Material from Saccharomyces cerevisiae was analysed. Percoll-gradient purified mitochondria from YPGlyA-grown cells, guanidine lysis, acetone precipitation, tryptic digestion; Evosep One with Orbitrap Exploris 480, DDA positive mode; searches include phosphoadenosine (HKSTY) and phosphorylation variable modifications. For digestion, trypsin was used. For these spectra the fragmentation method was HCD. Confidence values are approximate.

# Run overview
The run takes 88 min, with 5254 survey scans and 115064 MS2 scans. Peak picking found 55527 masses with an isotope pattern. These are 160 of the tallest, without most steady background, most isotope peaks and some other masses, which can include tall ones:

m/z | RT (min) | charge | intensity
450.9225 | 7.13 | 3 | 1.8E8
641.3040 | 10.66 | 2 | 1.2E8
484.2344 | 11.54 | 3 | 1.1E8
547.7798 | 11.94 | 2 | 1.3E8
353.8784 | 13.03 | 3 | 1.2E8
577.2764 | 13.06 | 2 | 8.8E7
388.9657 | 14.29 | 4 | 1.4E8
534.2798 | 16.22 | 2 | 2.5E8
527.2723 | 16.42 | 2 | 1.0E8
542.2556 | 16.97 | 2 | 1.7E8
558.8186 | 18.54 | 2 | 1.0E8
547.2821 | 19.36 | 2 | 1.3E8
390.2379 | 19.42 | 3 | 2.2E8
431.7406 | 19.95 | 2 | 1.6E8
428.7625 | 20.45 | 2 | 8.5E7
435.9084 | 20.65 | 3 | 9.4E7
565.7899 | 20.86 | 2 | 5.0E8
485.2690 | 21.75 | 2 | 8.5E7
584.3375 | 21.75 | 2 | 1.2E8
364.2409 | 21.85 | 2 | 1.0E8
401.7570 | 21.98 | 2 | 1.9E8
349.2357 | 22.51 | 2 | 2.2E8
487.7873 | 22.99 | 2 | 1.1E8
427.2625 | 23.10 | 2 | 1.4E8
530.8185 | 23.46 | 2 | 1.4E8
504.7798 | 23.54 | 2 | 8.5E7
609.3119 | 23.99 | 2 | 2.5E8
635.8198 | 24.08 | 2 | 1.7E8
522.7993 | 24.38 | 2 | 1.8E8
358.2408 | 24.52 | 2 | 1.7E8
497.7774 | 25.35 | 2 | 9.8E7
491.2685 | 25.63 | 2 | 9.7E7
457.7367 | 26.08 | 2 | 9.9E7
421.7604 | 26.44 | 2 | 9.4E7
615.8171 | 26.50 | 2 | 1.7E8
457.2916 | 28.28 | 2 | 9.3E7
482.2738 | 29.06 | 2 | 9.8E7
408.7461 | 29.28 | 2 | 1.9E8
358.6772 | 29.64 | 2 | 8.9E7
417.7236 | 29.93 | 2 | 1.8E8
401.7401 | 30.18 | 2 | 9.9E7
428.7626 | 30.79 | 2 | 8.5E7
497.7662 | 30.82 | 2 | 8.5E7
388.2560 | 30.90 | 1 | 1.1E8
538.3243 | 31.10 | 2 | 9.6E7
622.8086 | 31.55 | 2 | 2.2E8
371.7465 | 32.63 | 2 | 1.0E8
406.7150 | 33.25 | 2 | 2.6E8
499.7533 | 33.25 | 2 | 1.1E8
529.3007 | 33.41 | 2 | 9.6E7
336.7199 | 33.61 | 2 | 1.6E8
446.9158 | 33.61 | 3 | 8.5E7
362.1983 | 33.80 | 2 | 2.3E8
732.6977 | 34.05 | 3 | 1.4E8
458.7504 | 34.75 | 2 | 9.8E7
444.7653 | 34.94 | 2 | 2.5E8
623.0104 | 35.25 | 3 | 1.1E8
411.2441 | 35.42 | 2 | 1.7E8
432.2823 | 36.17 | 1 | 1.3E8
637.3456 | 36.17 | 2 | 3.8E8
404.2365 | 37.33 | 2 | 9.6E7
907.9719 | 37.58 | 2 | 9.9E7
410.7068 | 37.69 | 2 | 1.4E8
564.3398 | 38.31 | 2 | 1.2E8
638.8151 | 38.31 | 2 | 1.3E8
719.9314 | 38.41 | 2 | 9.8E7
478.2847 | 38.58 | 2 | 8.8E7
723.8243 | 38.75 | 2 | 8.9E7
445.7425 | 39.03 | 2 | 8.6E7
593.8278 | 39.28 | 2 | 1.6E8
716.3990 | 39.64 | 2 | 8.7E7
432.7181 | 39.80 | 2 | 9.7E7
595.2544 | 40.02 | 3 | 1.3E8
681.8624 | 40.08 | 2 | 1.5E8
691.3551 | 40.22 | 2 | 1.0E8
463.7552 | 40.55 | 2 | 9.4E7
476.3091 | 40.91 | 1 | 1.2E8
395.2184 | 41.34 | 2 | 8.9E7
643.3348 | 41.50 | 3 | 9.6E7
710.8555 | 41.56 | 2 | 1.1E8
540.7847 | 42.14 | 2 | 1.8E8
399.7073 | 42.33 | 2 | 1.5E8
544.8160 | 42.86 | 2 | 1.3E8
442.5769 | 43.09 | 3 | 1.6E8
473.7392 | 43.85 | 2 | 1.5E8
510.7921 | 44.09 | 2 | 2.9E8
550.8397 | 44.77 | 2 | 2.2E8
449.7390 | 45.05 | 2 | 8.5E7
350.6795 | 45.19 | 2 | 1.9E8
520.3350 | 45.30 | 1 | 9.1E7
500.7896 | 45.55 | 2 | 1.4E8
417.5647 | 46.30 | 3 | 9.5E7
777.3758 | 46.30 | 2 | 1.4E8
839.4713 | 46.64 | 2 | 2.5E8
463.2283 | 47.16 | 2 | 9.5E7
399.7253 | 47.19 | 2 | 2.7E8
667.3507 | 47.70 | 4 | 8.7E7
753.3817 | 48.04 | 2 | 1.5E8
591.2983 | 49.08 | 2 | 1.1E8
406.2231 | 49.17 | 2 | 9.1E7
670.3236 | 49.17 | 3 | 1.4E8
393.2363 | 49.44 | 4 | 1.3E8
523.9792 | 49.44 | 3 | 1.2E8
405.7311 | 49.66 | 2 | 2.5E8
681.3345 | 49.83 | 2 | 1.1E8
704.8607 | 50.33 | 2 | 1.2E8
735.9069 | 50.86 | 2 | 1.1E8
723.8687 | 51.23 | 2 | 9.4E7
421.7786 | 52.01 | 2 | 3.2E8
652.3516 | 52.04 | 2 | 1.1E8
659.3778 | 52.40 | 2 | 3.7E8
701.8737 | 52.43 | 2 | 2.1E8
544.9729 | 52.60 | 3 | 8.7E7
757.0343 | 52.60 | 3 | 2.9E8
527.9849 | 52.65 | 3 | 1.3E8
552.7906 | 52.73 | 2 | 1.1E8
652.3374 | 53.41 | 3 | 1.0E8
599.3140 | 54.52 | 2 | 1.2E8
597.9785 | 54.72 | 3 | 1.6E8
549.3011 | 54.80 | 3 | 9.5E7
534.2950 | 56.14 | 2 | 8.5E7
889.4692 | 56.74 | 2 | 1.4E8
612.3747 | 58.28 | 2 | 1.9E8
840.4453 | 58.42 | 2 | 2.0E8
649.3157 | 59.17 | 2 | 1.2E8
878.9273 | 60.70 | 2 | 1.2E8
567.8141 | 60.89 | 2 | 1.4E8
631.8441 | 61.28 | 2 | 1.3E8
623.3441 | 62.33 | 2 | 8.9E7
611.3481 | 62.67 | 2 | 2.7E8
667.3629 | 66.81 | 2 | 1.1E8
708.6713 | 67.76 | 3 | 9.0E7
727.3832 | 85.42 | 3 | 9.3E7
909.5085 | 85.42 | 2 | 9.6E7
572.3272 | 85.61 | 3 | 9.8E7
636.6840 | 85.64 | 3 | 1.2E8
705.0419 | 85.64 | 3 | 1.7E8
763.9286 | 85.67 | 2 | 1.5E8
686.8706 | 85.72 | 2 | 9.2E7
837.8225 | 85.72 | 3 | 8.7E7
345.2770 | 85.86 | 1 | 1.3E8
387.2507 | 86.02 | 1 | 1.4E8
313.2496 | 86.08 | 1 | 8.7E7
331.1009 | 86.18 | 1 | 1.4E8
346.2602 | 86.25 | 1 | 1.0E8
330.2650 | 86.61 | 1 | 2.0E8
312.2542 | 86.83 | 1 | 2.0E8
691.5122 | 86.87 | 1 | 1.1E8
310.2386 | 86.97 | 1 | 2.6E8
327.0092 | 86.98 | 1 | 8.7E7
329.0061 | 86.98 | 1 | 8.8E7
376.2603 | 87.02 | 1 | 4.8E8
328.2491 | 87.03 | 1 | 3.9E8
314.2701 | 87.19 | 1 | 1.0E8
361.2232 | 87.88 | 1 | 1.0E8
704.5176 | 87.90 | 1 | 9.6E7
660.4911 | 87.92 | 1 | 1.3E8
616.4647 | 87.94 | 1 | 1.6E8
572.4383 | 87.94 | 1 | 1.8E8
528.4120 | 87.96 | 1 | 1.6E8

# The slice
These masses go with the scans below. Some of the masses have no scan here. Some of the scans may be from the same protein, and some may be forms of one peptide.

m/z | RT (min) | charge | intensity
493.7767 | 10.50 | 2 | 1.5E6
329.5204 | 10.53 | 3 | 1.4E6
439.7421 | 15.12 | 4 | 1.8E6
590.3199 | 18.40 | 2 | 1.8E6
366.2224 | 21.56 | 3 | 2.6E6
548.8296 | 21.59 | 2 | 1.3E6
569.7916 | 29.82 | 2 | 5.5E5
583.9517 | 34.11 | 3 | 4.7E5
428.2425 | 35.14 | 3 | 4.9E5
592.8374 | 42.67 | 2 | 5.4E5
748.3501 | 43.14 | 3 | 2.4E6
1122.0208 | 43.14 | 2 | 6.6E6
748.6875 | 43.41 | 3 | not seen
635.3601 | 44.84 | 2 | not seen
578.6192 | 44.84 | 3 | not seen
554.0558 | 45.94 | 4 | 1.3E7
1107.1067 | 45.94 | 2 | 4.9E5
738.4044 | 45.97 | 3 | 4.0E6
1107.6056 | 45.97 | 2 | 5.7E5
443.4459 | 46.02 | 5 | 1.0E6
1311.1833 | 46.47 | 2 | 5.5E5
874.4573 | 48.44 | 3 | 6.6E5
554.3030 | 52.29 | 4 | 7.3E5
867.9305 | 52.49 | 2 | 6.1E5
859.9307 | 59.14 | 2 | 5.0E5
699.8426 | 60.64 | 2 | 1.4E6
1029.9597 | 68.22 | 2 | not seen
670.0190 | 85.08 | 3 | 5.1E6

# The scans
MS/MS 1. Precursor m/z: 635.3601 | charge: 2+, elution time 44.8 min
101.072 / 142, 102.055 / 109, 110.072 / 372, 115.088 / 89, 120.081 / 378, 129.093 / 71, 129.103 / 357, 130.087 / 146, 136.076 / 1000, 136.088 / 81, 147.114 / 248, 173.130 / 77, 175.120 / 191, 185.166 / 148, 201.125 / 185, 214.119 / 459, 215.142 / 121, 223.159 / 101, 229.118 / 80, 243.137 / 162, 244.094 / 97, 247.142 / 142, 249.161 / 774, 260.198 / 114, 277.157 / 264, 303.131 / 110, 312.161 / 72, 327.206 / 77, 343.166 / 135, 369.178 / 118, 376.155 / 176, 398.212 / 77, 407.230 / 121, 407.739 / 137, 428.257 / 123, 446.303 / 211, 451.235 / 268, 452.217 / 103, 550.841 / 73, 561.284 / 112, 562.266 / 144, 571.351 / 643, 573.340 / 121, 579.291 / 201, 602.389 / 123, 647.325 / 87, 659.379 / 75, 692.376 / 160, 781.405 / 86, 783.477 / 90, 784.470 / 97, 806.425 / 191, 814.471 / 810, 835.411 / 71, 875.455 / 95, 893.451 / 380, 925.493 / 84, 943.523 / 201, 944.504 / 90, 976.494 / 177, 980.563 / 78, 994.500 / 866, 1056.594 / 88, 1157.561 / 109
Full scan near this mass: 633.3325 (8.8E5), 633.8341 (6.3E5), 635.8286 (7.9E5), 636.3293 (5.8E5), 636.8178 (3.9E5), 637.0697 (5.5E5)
Suggested sequence: GGVLEPDGVVSIK
Reliability: almost certain
Not ruled out: none found
From: Acetyl-CoA carboxylase, mitochondrial (HFA1, P32874)
Peak labels:
814.471: y8
214.119: b3
129.103: y1-H2O
147.114: y1
446.303: y4
943.523: y9
130.087: y1-NH3
407.739: y8 2+
602.389: y6
369.178: PDGV internal
260.198: y2
102.055: immonium E
1056.594: y10
925.493: y9-H2O
327.206: b4

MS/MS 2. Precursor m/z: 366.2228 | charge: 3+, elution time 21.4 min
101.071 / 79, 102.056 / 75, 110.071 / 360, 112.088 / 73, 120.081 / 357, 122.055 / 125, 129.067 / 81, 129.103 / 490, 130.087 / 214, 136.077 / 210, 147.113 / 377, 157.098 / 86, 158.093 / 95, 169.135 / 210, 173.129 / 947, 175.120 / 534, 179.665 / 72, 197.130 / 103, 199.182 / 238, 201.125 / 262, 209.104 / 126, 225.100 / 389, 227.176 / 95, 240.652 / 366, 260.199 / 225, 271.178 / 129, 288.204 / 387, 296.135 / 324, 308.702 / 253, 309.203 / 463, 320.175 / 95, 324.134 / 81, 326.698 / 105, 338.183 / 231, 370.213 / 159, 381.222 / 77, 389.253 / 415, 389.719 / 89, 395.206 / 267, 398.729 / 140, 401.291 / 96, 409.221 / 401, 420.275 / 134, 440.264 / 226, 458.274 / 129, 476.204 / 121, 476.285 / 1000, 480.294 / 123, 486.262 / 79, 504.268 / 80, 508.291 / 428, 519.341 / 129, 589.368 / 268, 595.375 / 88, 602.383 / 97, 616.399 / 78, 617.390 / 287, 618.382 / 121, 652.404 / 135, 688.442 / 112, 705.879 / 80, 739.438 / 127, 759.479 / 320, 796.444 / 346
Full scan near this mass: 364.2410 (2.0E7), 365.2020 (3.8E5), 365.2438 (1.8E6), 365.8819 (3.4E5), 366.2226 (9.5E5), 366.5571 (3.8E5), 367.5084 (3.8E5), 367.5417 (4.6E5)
Suggested sequence: ISHAVLSTIR
Reliability: almost certain
Not ruled out: none found
From: Delta-1-pyrroline-5-carboxylate dehydrogenase, mitochondrial (PUT2, P07275)
Peak labels:
476.285: y4
173.129: a2
175.120: y1
508.291: b5
389.253: y3
409.221: b4
225.100: SH internal
288.204: y2
110.071: immonium H
296.135: SHA internal
759.479: y7
589.368: y5
395.206: SHAV internal
201.125: b2
338.183: b3
440.264: y8-NH3 2+
458.274: y4-H2O
271.178: y2-NH3
209.104: HA internal
480.294: a5
688.442: y6
320.175: b3-H2O
158.093: y1-NH3
112.088: immonium R-NH3

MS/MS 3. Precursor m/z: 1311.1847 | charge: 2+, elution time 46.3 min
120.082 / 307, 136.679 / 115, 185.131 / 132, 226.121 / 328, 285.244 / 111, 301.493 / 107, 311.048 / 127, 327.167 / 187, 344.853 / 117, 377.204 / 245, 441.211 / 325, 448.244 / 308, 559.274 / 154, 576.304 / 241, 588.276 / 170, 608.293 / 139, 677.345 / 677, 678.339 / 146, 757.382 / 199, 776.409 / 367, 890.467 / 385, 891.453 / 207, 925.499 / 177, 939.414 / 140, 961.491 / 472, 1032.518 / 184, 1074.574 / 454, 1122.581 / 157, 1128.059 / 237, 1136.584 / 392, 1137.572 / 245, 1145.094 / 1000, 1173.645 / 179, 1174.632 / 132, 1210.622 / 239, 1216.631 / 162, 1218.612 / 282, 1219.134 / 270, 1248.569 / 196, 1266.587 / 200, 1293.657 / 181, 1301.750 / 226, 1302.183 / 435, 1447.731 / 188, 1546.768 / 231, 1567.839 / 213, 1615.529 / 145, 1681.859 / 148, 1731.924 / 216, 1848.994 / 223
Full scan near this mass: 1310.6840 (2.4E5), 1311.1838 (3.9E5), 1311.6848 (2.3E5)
Suggested sequence: ALFPQTNPANHQQVLANVTQATEK at M+1
Reliability: almost certain
Not ruled out: none found
From: Delta-1-pyrroline-5-carboxylate dehydrogenase, mitochondrial (PUT2, P07275)
Peak labels:
1145.094: y21 2+
677.345: y6
961.491: y9
1074.574: y10
1302.183: precursor-NH3 2+
1136.584: y21-NH3 2+
890.467: y8
776.409: y7
226.121: PQ internal
441.211: PQTN internal
448.244: y4
120.082: immonium F
1218.612: y22 2+
377.204: y3
576.304: y5
1546.768: b14
1447.731: b13
327.167: PQT internal
1032.518: y19 2+
1173.645: y11
1122.581: b21 2+
559.274: y5-NH3
185.131: b2

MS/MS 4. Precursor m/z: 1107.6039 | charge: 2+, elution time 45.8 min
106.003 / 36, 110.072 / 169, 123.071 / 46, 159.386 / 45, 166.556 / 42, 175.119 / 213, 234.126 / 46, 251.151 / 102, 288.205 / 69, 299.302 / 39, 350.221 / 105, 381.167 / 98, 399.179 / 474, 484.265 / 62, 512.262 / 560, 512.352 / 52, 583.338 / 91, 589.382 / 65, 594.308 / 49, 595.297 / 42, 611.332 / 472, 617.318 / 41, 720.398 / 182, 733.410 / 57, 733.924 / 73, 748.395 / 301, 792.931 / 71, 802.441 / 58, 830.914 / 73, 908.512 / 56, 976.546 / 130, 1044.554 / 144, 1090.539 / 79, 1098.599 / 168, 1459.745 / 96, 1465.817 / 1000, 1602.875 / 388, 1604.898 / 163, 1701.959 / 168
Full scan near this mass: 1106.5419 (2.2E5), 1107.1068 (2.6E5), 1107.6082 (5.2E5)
Suggested sequence: NFHLVHPSANISHAVLSTIR at M+1
Reliability: highly likely
Not ruled out: none found
From: Delta-1-pyrroline-5-carboxylate dehydrogenase, mitochondrial (PUT2, P07275)
Peak labels:
1465.817: y14
512.262: b4
399.179: b3
611.332: b5
1602.875: y15
748.395: b6
175.119: y1
720.398: a6
110.072: immonium H
1098.599: precursor-NH3 2+
1701.959: y16
976.546: y18 2+
350.221: HLV internal
251.151: HL internal
381.167: b3-H2O
583.338: a5
792.931: y15-H2O 2+
288.205: y2
484.265: a4
733.410: y14 2+
594.308: b5-NH3
234.126: a2

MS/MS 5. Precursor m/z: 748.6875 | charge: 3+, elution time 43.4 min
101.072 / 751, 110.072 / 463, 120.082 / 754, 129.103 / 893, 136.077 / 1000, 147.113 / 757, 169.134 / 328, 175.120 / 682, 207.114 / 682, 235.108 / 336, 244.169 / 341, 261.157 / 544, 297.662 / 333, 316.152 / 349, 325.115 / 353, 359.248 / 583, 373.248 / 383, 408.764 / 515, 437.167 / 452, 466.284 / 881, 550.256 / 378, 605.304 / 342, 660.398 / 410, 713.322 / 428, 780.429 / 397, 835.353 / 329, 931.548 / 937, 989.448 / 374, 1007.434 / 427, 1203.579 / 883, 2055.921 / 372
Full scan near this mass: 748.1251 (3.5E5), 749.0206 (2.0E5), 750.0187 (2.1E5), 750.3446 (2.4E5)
Suggested sequence: YASDLYAQQPVESADGTWNK at M+1
Reliability: highly likely
Not ruled out: none found
From: Delta-1-pyrroline-5-carboxylate dehydrogenase, mitochondrial (PUT2, P07275)
Peak labels:
136.077: immonium Y
129.103: y1-H2O
1203.579: y11
147.113: y1
101.072: immonium Q
207.114: a2
261.157: y2
437.167: b4
713.322: b6
1007.434: y9
550.256: b5
989.448: y9-H2O
316.152: SDL internal
605.304: y5
235.108: b2

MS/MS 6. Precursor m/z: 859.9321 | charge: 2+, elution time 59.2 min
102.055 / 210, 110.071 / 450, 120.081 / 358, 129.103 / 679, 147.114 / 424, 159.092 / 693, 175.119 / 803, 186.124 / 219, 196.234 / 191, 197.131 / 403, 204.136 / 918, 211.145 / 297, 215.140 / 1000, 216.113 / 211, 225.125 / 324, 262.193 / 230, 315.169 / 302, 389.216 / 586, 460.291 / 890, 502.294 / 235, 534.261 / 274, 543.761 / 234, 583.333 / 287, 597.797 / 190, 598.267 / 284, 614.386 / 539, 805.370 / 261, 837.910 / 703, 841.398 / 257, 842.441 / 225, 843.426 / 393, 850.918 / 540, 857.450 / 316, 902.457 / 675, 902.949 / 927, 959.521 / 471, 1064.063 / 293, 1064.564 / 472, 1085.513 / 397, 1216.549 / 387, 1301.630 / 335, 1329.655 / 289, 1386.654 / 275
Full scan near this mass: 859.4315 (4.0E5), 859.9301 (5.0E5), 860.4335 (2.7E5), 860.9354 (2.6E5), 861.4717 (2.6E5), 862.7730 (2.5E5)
Suggested sequence: YRYDMLAATMLGQGK at M+1
Reliability: almost certain
Not ruled out: none found
From: Delta-1-pyrroline-5-carboxylate dehydrogenase, mitochondrial (PUT2, P07275)
Peak labels:
204.136: y2
129.103: y1-H2O
389.216: y4
850.918: precursor-NH3 2+
147.114: y1
1085.513: b9
1216.549: b10
315.169: y3-NH3
1329.655: b11
598.267: b4
1386.654: b12
534.261: b9-H2O 2+
502.294: y5
186.124: y2-H2O

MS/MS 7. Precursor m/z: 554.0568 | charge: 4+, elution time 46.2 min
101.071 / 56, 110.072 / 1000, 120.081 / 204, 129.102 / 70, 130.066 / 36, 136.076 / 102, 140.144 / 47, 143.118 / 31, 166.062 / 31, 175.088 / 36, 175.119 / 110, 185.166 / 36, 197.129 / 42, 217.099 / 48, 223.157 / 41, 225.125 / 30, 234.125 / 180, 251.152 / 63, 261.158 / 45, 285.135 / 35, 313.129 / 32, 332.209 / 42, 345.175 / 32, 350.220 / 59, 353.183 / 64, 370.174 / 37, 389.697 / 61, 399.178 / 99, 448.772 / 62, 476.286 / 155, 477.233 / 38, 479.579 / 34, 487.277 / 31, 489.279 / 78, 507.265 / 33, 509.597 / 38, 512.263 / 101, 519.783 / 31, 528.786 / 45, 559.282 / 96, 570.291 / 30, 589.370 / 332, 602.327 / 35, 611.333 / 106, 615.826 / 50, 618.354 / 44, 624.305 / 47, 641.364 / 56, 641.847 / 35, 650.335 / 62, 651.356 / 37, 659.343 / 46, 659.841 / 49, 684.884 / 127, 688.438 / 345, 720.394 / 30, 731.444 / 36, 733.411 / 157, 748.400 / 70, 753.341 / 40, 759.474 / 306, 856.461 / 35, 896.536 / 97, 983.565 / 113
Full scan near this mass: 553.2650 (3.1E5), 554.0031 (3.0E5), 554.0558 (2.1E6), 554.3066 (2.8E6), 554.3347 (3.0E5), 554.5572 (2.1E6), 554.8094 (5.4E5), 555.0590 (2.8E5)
Against scan 2, this peptide measures about 1116.55 Da heavier. Shared peaks include scan 2's y1, y4, y5, y6 and y7.
Suggested sequence: NFHLVHPSANISHAVLSTIR
Reliability: almost certain
Not ruled out: none found
From: Delta-1-pyrroline-5-carboxylate dehydrogenase, mitochondrial (PUT2, P07275)
Peak labels:
110.072: immonium H
688.438: y6
589.370: y5
759.474: y7
120.081: immonium F
234.125: a2
733.411: y14 2+
476.286: y4
684.884: y13 2+
983.565: y9
175.119: y1
611.333: b5
512.263: b4
399.178: b3
896.536: y8
559.282: b10 2+
489.279: y14 3+
748.400: b6
251.152: HL internal
448.772: y8 2+
650.335: b12-H2O 2+
350.220: HLV internal
641.364: y12 2+
615.826: b11 2+
659.841: b12 2+ isotope
659.343: b12 2+
223.157: HL-CO internal
370.174: PSAN internal
285.135: FH internal
487.277: HLVH internal
570.291: PSANIS internal
720.394: a6

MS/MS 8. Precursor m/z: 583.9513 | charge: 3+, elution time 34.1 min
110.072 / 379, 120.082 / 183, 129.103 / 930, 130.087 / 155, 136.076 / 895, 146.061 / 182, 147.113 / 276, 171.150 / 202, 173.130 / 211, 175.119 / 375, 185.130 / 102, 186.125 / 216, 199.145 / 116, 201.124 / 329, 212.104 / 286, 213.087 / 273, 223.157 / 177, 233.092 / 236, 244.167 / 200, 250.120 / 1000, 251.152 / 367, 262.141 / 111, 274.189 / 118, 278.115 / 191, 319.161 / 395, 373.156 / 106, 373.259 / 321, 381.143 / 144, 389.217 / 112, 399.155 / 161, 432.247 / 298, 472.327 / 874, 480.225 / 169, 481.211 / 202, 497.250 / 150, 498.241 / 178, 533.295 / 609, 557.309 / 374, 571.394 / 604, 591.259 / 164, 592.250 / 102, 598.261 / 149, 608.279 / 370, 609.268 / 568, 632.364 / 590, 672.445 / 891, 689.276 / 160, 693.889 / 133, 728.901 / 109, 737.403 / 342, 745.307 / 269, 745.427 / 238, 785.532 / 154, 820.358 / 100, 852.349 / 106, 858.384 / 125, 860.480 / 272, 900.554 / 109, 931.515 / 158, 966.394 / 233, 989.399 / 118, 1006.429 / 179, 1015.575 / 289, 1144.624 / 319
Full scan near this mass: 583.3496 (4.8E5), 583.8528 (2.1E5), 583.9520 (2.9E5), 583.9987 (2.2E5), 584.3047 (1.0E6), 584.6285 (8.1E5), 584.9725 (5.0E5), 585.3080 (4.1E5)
Suggested sequence: YRYDM[+15.9949]LAATM[+15.9949]LGQGK
Reliability: highly likely
Not ruled out: none found
From: Delta-1-pyrroline-5-carboxylate dehydrogenase, mitochondrial (PUT2, P07275)
Peak labels:
129.103: y1-H2O
136.076: immonium Y
147.113: y1
745.307: b5
186.125: y2-H2O
130.087: y1-NH3
598.261: b4
858.384: b6
389.217: y4
373.156: b5 2+
Likely interfering peptide: NYSGGKEDDITVVVVR [z=3] - y1 175.119, y2 274.189, b2 278.115, y3 373.259, y4 472.327, y5 571.394, y6 672.445, y7 785.532, y8 900.554, y10 1144.624

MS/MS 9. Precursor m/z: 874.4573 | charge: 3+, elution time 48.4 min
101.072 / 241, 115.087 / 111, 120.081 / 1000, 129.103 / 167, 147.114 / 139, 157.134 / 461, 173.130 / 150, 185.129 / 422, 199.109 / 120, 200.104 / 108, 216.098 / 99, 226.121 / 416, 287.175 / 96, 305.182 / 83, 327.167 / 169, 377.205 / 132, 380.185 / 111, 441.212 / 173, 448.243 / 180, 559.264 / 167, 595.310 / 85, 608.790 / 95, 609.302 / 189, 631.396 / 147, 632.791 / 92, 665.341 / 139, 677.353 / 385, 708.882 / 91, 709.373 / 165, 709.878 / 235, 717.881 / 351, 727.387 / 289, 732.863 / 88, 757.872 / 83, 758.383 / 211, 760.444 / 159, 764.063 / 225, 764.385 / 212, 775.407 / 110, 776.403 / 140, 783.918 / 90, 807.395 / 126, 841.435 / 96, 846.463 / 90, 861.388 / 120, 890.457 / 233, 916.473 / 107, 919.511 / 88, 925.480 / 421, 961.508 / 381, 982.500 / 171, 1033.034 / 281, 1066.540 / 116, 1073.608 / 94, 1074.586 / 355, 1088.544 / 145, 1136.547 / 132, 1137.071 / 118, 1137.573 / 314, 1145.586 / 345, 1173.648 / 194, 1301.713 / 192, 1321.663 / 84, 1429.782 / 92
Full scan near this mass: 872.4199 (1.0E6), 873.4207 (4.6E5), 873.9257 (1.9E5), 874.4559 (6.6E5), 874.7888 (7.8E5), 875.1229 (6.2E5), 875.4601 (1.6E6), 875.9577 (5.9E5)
Suggested sequence: ALFPQTNPAN[+0.9840]HQQVLANVTQATEK
Reliability: almost certain
Not ruled out: none found
From: Delta-1-pyrroline-5-carboxylate dehydrogenase, mitochondrial (PUT2, P07275)
Peak labels:
120.081: immonium F
157.134: a2
185.129: b2
925.480: y17 2+
226.121: PQ internal
677.353: y6
961.508: y9
1074.586: y10
1145.586: y21 2+
1137.573: y21-NH3 2+ isotope
1033.034: y19 2+
101.072: immonium Q
890.457: y8
1173.648: y11
1301.713: y12
609.302: PQTNPA internal
448.243: y4
441.212: PQTN internal
982.500: y18 2+
327.167: PQT internal
129.103: y1-H2O
559.264: y5-NH3
1088.544: y20-NH3 2+
147.114: y1
377.205: y3
1137.071: y21-NH3 2+
775.407: y14-NH3 2+
200.104: QA internal
916.473: y17-H2O 2+
216.098: TN internal
841.435: y15 2+
1429.782: y13
783.918: y14 2+

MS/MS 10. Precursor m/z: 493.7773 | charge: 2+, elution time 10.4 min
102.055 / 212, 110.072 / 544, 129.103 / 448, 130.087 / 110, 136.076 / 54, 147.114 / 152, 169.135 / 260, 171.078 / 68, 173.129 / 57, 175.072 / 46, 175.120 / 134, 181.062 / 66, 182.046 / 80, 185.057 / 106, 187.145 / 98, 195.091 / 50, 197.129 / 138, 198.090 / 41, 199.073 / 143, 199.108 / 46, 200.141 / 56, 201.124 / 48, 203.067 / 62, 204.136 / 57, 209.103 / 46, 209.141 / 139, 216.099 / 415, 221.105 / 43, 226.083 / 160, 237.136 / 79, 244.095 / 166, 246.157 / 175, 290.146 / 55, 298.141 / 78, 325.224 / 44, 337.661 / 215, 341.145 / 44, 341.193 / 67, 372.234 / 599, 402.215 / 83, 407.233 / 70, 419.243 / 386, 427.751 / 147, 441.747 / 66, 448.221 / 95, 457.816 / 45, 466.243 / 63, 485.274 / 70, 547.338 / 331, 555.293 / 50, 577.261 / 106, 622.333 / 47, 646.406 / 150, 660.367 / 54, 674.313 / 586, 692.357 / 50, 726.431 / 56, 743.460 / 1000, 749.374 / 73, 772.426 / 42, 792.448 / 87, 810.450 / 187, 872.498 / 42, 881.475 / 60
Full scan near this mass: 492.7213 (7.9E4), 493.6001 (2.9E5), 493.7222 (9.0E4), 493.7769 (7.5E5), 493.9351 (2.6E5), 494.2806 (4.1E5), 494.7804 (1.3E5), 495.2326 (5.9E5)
Suggested sequence: NEPVKPFR
Reliability: almost certain
Not ruled out: none found
From: Delta-1-pyrroline-5-carboxylate dehydrogenase, mitochondrial (PUT2, P07275)
Peak labels:
743.460: y6
372.234: y6 2+
216.099: a2
419.243: y3
547.338: y4
102.055: immonium E
244.095: b2
226.083: b2-H2O
646.406: y5
427.751: y7-H2O 2+
175.120: y1
402.215: y3-NH3
726.431: y6-NH3
325.224: PVK internal
341.145: b3
872.498: y7

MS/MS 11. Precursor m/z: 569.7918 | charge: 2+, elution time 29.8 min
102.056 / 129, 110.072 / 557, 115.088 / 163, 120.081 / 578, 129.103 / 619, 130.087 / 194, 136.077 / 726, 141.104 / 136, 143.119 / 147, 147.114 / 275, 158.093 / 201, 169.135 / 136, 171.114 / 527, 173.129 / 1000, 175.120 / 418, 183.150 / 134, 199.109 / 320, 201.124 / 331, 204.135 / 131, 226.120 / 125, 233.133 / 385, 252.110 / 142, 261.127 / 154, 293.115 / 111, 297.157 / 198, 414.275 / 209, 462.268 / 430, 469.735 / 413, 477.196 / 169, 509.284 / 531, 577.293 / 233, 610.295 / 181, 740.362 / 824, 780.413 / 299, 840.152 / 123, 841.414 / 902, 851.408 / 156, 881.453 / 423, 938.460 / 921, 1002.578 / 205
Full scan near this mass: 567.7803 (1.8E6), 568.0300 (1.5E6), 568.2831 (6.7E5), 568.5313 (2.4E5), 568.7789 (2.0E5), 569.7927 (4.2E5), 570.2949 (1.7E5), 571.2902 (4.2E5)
Suggested sequence: SLPTYDSSIR
Reliability: almost certain
Not ruled out: none found
From: Acetyl-CoA carboxylase, mitochondrial (HFA1, P32874)
Peak labels:
173.129: a2
938.460: y8
841.414: y7
740.362: y6
136.077: immonium Y
171.114: PT-CO internal
462.268: y4
175.120: y1
469.735: y8 2+
201.124: b2
199.109: PT internal
577.293: y5
158.093: y1-NH3

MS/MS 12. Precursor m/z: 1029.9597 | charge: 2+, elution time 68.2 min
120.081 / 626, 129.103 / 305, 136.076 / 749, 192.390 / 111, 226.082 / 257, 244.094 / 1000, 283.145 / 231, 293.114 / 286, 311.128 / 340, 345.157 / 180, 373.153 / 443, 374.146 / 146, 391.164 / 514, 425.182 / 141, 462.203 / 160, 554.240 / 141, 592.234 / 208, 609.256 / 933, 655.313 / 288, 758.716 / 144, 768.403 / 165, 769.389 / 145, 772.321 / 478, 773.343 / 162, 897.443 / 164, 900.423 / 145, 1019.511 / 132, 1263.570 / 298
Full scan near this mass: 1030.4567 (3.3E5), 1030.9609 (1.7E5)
Suggested sequence: ENFYELTDFKYPSNYE
Reliability: highly likely
Not ruled out: none found
From: Delta-1-pyrroline-5-carboxylate dehydrogenase, mitochondrial (PUT2, P07275)
Peak labels:
244.094: b2
609.256: y5
136.076: immonium Y
120.081: immonium F
391.164: b3
772.321: y6
373.153: b3-H2O
311.128: y2
1263.570: y10
293.114: y2-H2O
226.082: b2-H2O
592.234: y5-NH3
462.203: YPSN internal
900.423: y7
554.240: b4

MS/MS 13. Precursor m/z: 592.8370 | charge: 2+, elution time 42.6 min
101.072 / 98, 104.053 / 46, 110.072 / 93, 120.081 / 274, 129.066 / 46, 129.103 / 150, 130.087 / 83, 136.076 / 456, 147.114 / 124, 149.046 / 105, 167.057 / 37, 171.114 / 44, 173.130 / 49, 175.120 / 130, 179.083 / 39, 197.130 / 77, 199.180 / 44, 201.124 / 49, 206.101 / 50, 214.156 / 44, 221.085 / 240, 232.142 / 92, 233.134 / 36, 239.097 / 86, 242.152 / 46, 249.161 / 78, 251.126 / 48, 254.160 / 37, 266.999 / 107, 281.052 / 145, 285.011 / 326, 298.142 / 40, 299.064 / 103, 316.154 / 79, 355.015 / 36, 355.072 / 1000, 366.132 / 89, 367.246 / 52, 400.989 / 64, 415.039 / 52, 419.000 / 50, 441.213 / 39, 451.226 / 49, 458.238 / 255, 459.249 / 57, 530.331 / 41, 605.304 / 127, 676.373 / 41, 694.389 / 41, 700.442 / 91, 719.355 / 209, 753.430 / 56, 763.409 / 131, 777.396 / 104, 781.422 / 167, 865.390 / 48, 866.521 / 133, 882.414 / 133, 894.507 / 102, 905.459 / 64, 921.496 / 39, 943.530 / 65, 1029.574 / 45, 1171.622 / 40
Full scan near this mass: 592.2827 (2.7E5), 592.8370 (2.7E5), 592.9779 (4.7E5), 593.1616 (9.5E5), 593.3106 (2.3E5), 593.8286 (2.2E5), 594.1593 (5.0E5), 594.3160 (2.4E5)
Suggested sequence: QLNEGLGNLVK
Reliability: highly likely
Not ruled out: none found
From: Acetyl-CoA carboxylase, mitochondrial (HFA1, P32874)
Peak labels:
129.103: y1-H2O
147.114: y1
101.072: a1
700.442: y7
130.087: y1-NH3
943.530: y9
242.152: b2
214.156: a2
530.331: y5
921.496: b9-H2O

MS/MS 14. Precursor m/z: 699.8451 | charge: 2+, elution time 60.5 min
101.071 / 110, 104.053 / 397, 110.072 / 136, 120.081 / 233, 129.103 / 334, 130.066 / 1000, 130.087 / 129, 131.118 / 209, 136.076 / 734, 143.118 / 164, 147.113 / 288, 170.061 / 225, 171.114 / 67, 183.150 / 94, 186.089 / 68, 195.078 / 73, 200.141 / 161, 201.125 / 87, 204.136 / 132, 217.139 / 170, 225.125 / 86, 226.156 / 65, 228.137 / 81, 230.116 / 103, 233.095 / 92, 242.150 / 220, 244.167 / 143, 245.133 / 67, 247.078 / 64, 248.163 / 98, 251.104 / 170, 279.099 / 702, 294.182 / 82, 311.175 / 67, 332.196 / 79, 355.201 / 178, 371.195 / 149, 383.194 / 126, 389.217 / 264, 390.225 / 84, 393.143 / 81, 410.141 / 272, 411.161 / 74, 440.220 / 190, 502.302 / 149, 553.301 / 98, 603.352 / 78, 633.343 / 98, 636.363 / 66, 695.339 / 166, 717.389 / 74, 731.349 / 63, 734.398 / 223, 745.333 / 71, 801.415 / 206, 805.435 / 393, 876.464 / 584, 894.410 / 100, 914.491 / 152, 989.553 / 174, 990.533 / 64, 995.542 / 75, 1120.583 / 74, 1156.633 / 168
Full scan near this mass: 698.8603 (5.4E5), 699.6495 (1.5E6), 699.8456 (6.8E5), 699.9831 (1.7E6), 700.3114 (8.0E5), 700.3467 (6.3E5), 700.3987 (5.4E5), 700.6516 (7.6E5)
Suggested sequence: YDMLAATMLGQGK
Reliability: almost certain
Not ruled out: none found
From: Delta-1-pyrroline-5-carboxylate dehydrogenase, mitochondrial (PUT2, P07275)
Peak labels:
136.076: immonium Y
279.099: b2
876.464: y9
104.053: immonium M
805.435: y8
129.103: y1-H2O
147.113: y1
410.141: b3
389.217: y4
734.398: y7
989.553: y10
251.104: a2
217.139: ML-CO internal
143.118: LG-CO internal
502.302: y5
204.136: y2
130.087: y1-NH3
101.071: immonium Q
633.343: y6
332.196: y3
1120.583: y11
186.089: GQ internal
171.114: LG internal
245.133: ML internal
247.078: DM internal
Likely interfering peptide: LQEIITFYSGVK [z=2] - b2 242.150, b3 371.195, y5 553.301, y7 801.415, y10 1156.633

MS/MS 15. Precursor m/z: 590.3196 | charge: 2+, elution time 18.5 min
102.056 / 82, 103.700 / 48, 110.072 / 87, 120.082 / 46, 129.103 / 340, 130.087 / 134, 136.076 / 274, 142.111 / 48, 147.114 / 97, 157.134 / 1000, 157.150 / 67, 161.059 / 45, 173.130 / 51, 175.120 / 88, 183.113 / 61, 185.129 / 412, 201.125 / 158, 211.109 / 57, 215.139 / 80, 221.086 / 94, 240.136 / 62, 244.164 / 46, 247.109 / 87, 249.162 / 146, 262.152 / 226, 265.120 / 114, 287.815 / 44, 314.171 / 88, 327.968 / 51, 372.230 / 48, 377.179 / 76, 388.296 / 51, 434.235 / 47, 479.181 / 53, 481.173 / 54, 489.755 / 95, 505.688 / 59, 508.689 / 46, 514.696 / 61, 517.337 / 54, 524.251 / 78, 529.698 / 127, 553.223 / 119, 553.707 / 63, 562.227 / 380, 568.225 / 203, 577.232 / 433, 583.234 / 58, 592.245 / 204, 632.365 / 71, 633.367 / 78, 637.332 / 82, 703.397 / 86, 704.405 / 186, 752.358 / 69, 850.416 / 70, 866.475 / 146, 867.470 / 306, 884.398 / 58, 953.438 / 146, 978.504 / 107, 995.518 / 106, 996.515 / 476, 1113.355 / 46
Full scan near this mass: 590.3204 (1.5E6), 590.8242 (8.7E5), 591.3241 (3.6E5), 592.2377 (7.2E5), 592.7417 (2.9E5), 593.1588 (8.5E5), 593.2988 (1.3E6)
Suggested sequence: AIEYADEKLK
Reliability: almost certain
Not ruled out: none found
From: Delta-1-pyrroline-5-carboxylate dehydrogenase, mitochondrial (PUT2, P07275)
Peak labels:
157.134: a2
185.129: b2
129.103: y1-H2O
136.076: immonium Y
866.475: y7
130.087: y1-NH3
995.518: y8
147.114: y1
489.755: y8-NH3 2+
314.171: b3
703.397: y6
102.056: immonium E
632.365: y5
517.337: y4
479.181: EYAD internal
388.296: y3

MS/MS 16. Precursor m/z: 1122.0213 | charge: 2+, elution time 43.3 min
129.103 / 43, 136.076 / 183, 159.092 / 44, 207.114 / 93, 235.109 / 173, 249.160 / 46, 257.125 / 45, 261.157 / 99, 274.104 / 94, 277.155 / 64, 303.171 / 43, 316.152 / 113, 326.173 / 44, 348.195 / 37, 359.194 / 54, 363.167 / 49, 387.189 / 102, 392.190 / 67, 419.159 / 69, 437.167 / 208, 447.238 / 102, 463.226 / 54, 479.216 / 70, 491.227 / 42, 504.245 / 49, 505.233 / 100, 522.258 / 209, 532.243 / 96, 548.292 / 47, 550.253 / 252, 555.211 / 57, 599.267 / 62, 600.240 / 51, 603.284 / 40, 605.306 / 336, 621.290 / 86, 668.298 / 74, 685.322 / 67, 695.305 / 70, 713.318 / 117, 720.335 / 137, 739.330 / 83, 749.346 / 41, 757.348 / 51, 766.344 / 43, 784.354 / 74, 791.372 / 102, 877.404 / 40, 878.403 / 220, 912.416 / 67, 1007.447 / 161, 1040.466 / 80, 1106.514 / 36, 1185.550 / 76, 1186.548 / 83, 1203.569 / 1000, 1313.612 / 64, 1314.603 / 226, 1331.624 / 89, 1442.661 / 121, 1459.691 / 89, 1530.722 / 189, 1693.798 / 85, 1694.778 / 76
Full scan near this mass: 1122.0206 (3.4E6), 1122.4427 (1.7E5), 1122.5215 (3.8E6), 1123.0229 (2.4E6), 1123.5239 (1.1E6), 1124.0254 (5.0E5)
Suggested sequence: YASDLYAQQPVESADGTWNK
Reliability: almost certain
Not ruled out: none found
From: Delta-1-pyrroline-5-carboxylate dehydrogenase, mitochondrial (PUT2, P07275)
Peak labels:
1203.569: y11
605.306: y5
550.253: b5
1314.603: y12-NH3
878.403: y8
522.258: a5
437.167: b4
1530.722: y14
136.076: immonium Y
235.109: b2
1007.447: y9
720.335: y6
1442.661: y13-NH3
713.318: b6
316.152: SDL internal
387.189: ASDL internal
447.238: y3
791.372: y7
261.157: y2
532.243: b5-H2O
274.104: ASD internal
207.114: a2
1331.624: y12
1459.691: y13
1693.798: y15
1186.548: y11-NH3
1040.466: b9
1185.550: y11-H2O
784.354: b7
479.216: SDLY internal
695.305: b6-H2O
419.159: b4-H2O
685.322: a6
912.416: b8
277.155: LY internal
1313.612: y12-H2O
599.267: PVESAD internal
757.348: y14-NH3 2+
363.167: YAQ internal
249.160: LY-CO internal
257.125: QQ internal
159.092: immonium W
326.173: PVE internal
129.103: y1-H2O
766.344: b7-H2O
491.227: YAQQ internal
348.195: LYA internal
1106.514: y10

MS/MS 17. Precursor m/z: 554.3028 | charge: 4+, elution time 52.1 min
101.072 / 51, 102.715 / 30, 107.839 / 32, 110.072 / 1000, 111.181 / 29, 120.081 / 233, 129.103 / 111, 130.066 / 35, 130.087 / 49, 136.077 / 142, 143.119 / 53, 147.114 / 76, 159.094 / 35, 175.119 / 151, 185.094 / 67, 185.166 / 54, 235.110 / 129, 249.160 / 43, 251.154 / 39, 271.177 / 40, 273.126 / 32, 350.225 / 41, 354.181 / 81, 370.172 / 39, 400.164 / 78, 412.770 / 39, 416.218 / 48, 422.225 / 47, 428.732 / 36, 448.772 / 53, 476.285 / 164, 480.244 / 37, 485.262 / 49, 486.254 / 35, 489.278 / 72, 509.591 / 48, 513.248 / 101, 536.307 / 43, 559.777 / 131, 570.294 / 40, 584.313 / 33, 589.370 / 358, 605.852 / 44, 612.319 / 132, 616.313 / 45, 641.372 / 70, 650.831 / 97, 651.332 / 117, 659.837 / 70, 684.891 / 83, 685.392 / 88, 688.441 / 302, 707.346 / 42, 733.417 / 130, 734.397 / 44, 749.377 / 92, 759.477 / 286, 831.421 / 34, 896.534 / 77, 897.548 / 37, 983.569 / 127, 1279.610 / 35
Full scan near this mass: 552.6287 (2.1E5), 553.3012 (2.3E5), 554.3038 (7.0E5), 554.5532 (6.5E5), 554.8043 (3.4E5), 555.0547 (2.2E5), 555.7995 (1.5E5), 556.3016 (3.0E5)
Compared with scan 7, this peptide measures about 0.98 Da heavier. Shared peaks include that scan's y7, y8, y8 2+, y9, y12 2+, y13 2+, y14 2+ and y14 3+. Moved by the same mass, divided by the ion's charge: that scan's b3 to 400.164, b4 to 513.248, b5 to 612.319, b6 to 749.377, b10 2+ to 559.777.
Suggested sequence: N[+0.9840]FHLVHPSANISHAVLSTIR
Reliability: highly likely
Not ruled out: none found
From: Delta-1-pyrroline-5-carboxylate dehydrogenase, mitochondrial (PUT2, P07275)
Peak labels:
110.072: immonium H
589.370: y5
688.441: y6
759.477: y7
120.081: immonium F
476.285: y4
175.119: y1
612.319: b5
559.777: b10 2+
733.417: y14 2+
235.110: a2
983.569: y9
651.332: b12-H2O 2+ isotope
513.248: b4
650.831: b12-H2O 2+
749.377: b6
685.392: y13 2+ isotope
684.891: y13 2+
400.164: b3
896.534: y8
489.278: y14 3+
659.837: b12 2+
641.372: y12 2+
185.094: PS internal
448.772: y8 2+
509.591: b14 3+
616.313: b11 2+
605.852: y11 2+
570.294: PSANIS internal
271.177: y2-NH3
251.154: HL internal
370.172: PSAN internal

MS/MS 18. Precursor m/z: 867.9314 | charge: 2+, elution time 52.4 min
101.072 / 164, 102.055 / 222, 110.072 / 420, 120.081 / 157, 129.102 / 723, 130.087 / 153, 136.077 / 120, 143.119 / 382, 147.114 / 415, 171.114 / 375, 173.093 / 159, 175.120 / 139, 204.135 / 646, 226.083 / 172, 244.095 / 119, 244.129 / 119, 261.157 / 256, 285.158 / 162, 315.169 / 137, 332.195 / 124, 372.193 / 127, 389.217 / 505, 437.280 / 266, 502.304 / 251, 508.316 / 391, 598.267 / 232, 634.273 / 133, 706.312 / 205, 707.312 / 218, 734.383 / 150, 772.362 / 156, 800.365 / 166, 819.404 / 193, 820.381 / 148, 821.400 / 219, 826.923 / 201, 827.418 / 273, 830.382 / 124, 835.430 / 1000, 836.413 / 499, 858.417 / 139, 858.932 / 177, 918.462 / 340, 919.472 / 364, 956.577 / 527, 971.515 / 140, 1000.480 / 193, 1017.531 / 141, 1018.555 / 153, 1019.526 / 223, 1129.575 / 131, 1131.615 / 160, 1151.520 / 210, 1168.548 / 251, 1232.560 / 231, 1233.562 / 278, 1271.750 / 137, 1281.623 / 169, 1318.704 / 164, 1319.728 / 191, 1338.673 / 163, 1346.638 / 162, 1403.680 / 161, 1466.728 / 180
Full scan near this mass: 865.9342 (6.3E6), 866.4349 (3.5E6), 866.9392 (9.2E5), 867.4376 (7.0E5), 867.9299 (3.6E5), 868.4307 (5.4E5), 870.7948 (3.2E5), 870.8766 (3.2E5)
Suggested sequence: YRYDM[+15.9949]LAATMLGQGK at M+1
Reliability: almost certain
Not ruled out: none found
From: Delta-1-pyrroline-5-carboxylate dehydrogenase, mitochondrial (PUT2, P07275)
Peak labels:
835.430: precursor-CH4SO 2+
129.102: y1-H2O
204.135: y2
389.217: y4
147.114: y1
1233.562: b10 isotope
1168.548: b10-CH4SO
502.304: y5
598.267: b4
1232.560: b10
1466.728: b13-CH4SO
101.072: immonium Q
130.087: y1-NH3
858.417: precursor-H2O 2+
315.169: y3-NH3
372.193: y4-NH3
332.195: y3
136.077: immonium Y
244.129: AAT internal

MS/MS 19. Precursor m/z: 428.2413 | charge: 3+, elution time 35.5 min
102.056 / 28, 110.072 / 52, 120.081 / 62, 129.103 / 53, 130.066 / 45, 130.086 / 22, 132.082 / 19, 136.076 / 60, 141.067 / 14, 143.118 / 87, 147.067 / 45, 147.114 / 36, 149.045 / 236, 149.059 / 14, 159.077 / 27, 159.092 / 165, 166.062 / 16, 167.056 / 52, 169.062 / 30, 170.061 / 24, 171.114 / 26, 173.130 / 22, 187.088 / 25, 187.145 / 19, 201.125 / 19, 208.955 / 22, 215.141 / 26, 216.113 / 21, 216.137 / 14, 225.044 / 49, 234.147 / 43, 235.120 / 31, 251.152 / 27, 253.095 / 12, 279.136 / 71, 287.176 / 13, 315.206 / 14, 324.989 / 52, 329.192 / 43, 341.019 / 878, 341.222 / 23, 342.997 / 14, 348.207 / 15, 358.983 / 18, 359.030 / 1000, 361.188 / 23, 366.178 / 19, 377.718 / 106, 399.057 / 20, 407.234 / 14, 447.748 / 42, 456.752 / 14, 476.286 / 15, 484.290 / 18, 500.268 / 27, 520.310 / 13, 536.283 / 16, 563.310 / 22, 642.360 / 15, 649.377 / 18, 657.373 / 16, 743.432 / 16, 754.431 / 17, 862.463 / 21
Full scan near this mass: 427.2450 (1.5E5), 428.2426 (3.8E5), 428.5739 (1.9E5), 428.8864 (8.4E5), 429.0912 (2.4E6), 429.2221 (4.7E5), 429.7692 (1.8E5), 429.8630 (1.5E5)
Suggested sequence: AVIHDLASLESK
Reliability: highly likely
Not ruled out: none found
From: Acetyl-CoA carboxylase, mitochondrial (HFA1, P32874)
Peak labels:
143.118: a2
129.103: y1-H2O
110.072: immonium H
234.147: y2
147.114: y1
102.056: immonium E
500.268: y9 2+
171.114: b2
563.310: y5
130.086: y1-NH3
862.463: y8
649.377: b6
536.283: b5
216.137: y2-H2O

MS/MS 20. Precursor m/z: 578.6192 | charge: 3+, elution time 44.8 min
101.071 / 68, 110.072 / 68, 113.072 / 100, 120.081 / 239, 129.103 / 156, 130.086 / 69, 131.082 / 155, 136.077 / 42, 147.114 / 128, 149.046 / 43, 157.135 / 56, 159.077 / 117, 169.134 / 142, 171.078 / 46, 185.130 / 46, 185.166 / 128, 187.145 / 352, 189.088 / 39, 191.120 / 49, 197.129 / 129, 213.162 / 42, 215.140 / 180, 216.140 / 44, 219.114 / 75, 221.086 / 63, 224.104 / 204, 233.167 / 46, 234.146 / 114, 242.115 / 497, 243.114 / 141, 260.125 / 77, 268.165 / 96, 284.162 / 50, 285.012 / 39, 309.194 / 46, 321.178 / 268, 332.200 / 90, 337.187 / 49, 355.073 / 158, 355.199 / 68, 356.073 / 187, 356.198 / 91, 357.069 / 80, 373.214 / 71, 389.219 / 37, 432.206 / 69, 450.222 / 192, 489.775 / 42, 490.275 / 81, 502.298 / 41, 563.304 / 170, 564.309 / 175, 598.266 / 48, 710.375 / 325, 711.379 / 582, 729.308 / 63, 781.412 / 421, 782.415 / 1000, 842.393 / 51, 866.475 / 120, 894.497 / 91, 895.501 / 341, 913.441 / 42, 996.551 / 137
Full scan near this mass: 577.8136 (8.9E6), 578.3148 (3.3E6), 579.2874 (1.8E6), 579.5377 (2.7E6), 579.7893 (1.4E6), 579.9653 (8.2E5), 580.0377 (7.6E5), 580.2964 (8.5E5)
Relative to scan 8, this peptide measures about 16.00 Da lighter. The peaks in common include that scan's b4, y1 and y4. Shifted by that mass: scan 8's b5 to 729.308, b6 to 842.393.
Suggested sequence: YRYDMLAATM[+15.9949]LGQGK
Reliability: highly likely
Not ruled out: none found
From: Delta-1-pyrroline-5-carboxylate dehydrogenase, mitochondrial (PUT2, P07275)
Peak labels:
129.103: y1-H2O
147.114: y1
130.086: y1-NH3
101.071: immonium Q
729.308: b5
842.393: b6
598.266: b4
136.077: immonium Y
502.298: y5
389.219: y4

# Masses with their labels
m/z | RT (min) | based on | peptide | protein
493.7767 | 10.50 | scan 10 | NEPVKPFR | PUT2
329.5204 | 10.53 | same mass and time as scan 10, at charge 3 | NEPVKPFR | PUT2
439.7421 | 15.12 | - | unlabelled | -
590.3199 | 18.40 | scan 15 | AIEYADEKLK | PUT2
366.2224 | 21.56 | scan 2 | ISHAVLSTIR | PUT2
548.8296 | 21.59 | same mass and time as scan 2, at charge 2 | ISHAVLSTIR | PUT2
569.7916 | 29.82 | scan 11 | SLPTYDSSIR | HFA1
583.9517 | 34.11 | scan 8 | YRYDM[+15.9949]LAATM[+15.9949]LGQGK | PUT2
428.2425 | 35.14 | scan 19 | AVIHDLASLESK | HFA1
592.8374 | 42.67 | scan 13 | QLNEGLGNLVK | HFA1
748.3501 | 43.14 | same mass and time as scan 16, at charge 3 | YASDLYAQQPVESADGTWNK | PUT2
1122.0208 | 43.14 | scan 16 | YASDLYAQQPVESADGTWNK | PUT2
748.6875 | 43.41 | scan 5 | YASDLYAQQPVESADGTWNK at M+1 | PUT2
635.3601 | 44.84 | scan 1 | GGVLEPDGVVSIK | HFA1
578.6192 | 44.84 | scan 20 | YRYDMLAATM[+15.9949]LGQGK | PUT2
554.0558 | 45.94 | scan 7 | NFHLVHPSANISHAVLSTIR | PUT2
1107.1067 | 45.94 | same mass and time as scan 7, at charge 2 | NFHLVHPSANISHAVLSTIR | PUT2
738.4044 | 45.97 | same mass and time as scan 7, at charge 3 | NFHLVHPSANISHAVLSTIR | PUT2
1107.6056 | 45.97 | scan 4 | NFHLVHPSANISHAVLSTIR at M+1 | PUT2
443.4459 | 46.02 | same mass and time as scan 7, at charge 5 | NFHLVHPSANISHAVLSTIR | PUT2
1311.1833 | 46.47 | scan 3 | ALFPQTNPANHQQVLANVTQATEK at M+1 | PUT2
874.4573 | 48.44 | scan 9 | ALFPQTNPAN[+0.9840]HQQVLANVTQATEK | PUT2
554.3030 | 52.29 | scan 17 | N[+0.9840]FHLVHPSANISHAVLSTIR | PUT2
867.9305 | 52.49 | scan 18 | YRYDM[+15.9949]LAATMLGQGK at M+1 | PUT2
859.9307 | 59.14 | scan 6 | YRYDMLAATMLGQGK at M+1 | PUT2
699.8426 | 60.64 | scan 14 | YDMLAATMLGQGK | PUT2
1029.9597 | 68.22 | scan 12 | ENFYELTDFKYPSNYE | PUT2
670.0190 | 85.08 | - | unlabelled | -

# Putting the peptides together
- Scans 1, 11, 13 and 19: 4 peptides of Acetyl-CoA carboxylase, mitochondrial (HFA1, P32874). These scans cover residues 926-936, 1068-1079, 1358-1367 and 2068-2080 of its 2273 residues.
- Scans 2, 3, 4, 5, 6, 7, 8, 9, 10, 12, 14, 15, 16, 17, 18 and 20: 9 peptides of Delta-1-pyrroline-5-carboxylate dehydrogenase, mitochondrial (PUT2, P07275). These scans cover residues 30-37, 77-100, 139-153, 176-195, 322-341, 500-509 and 560-575 of its 575 residues.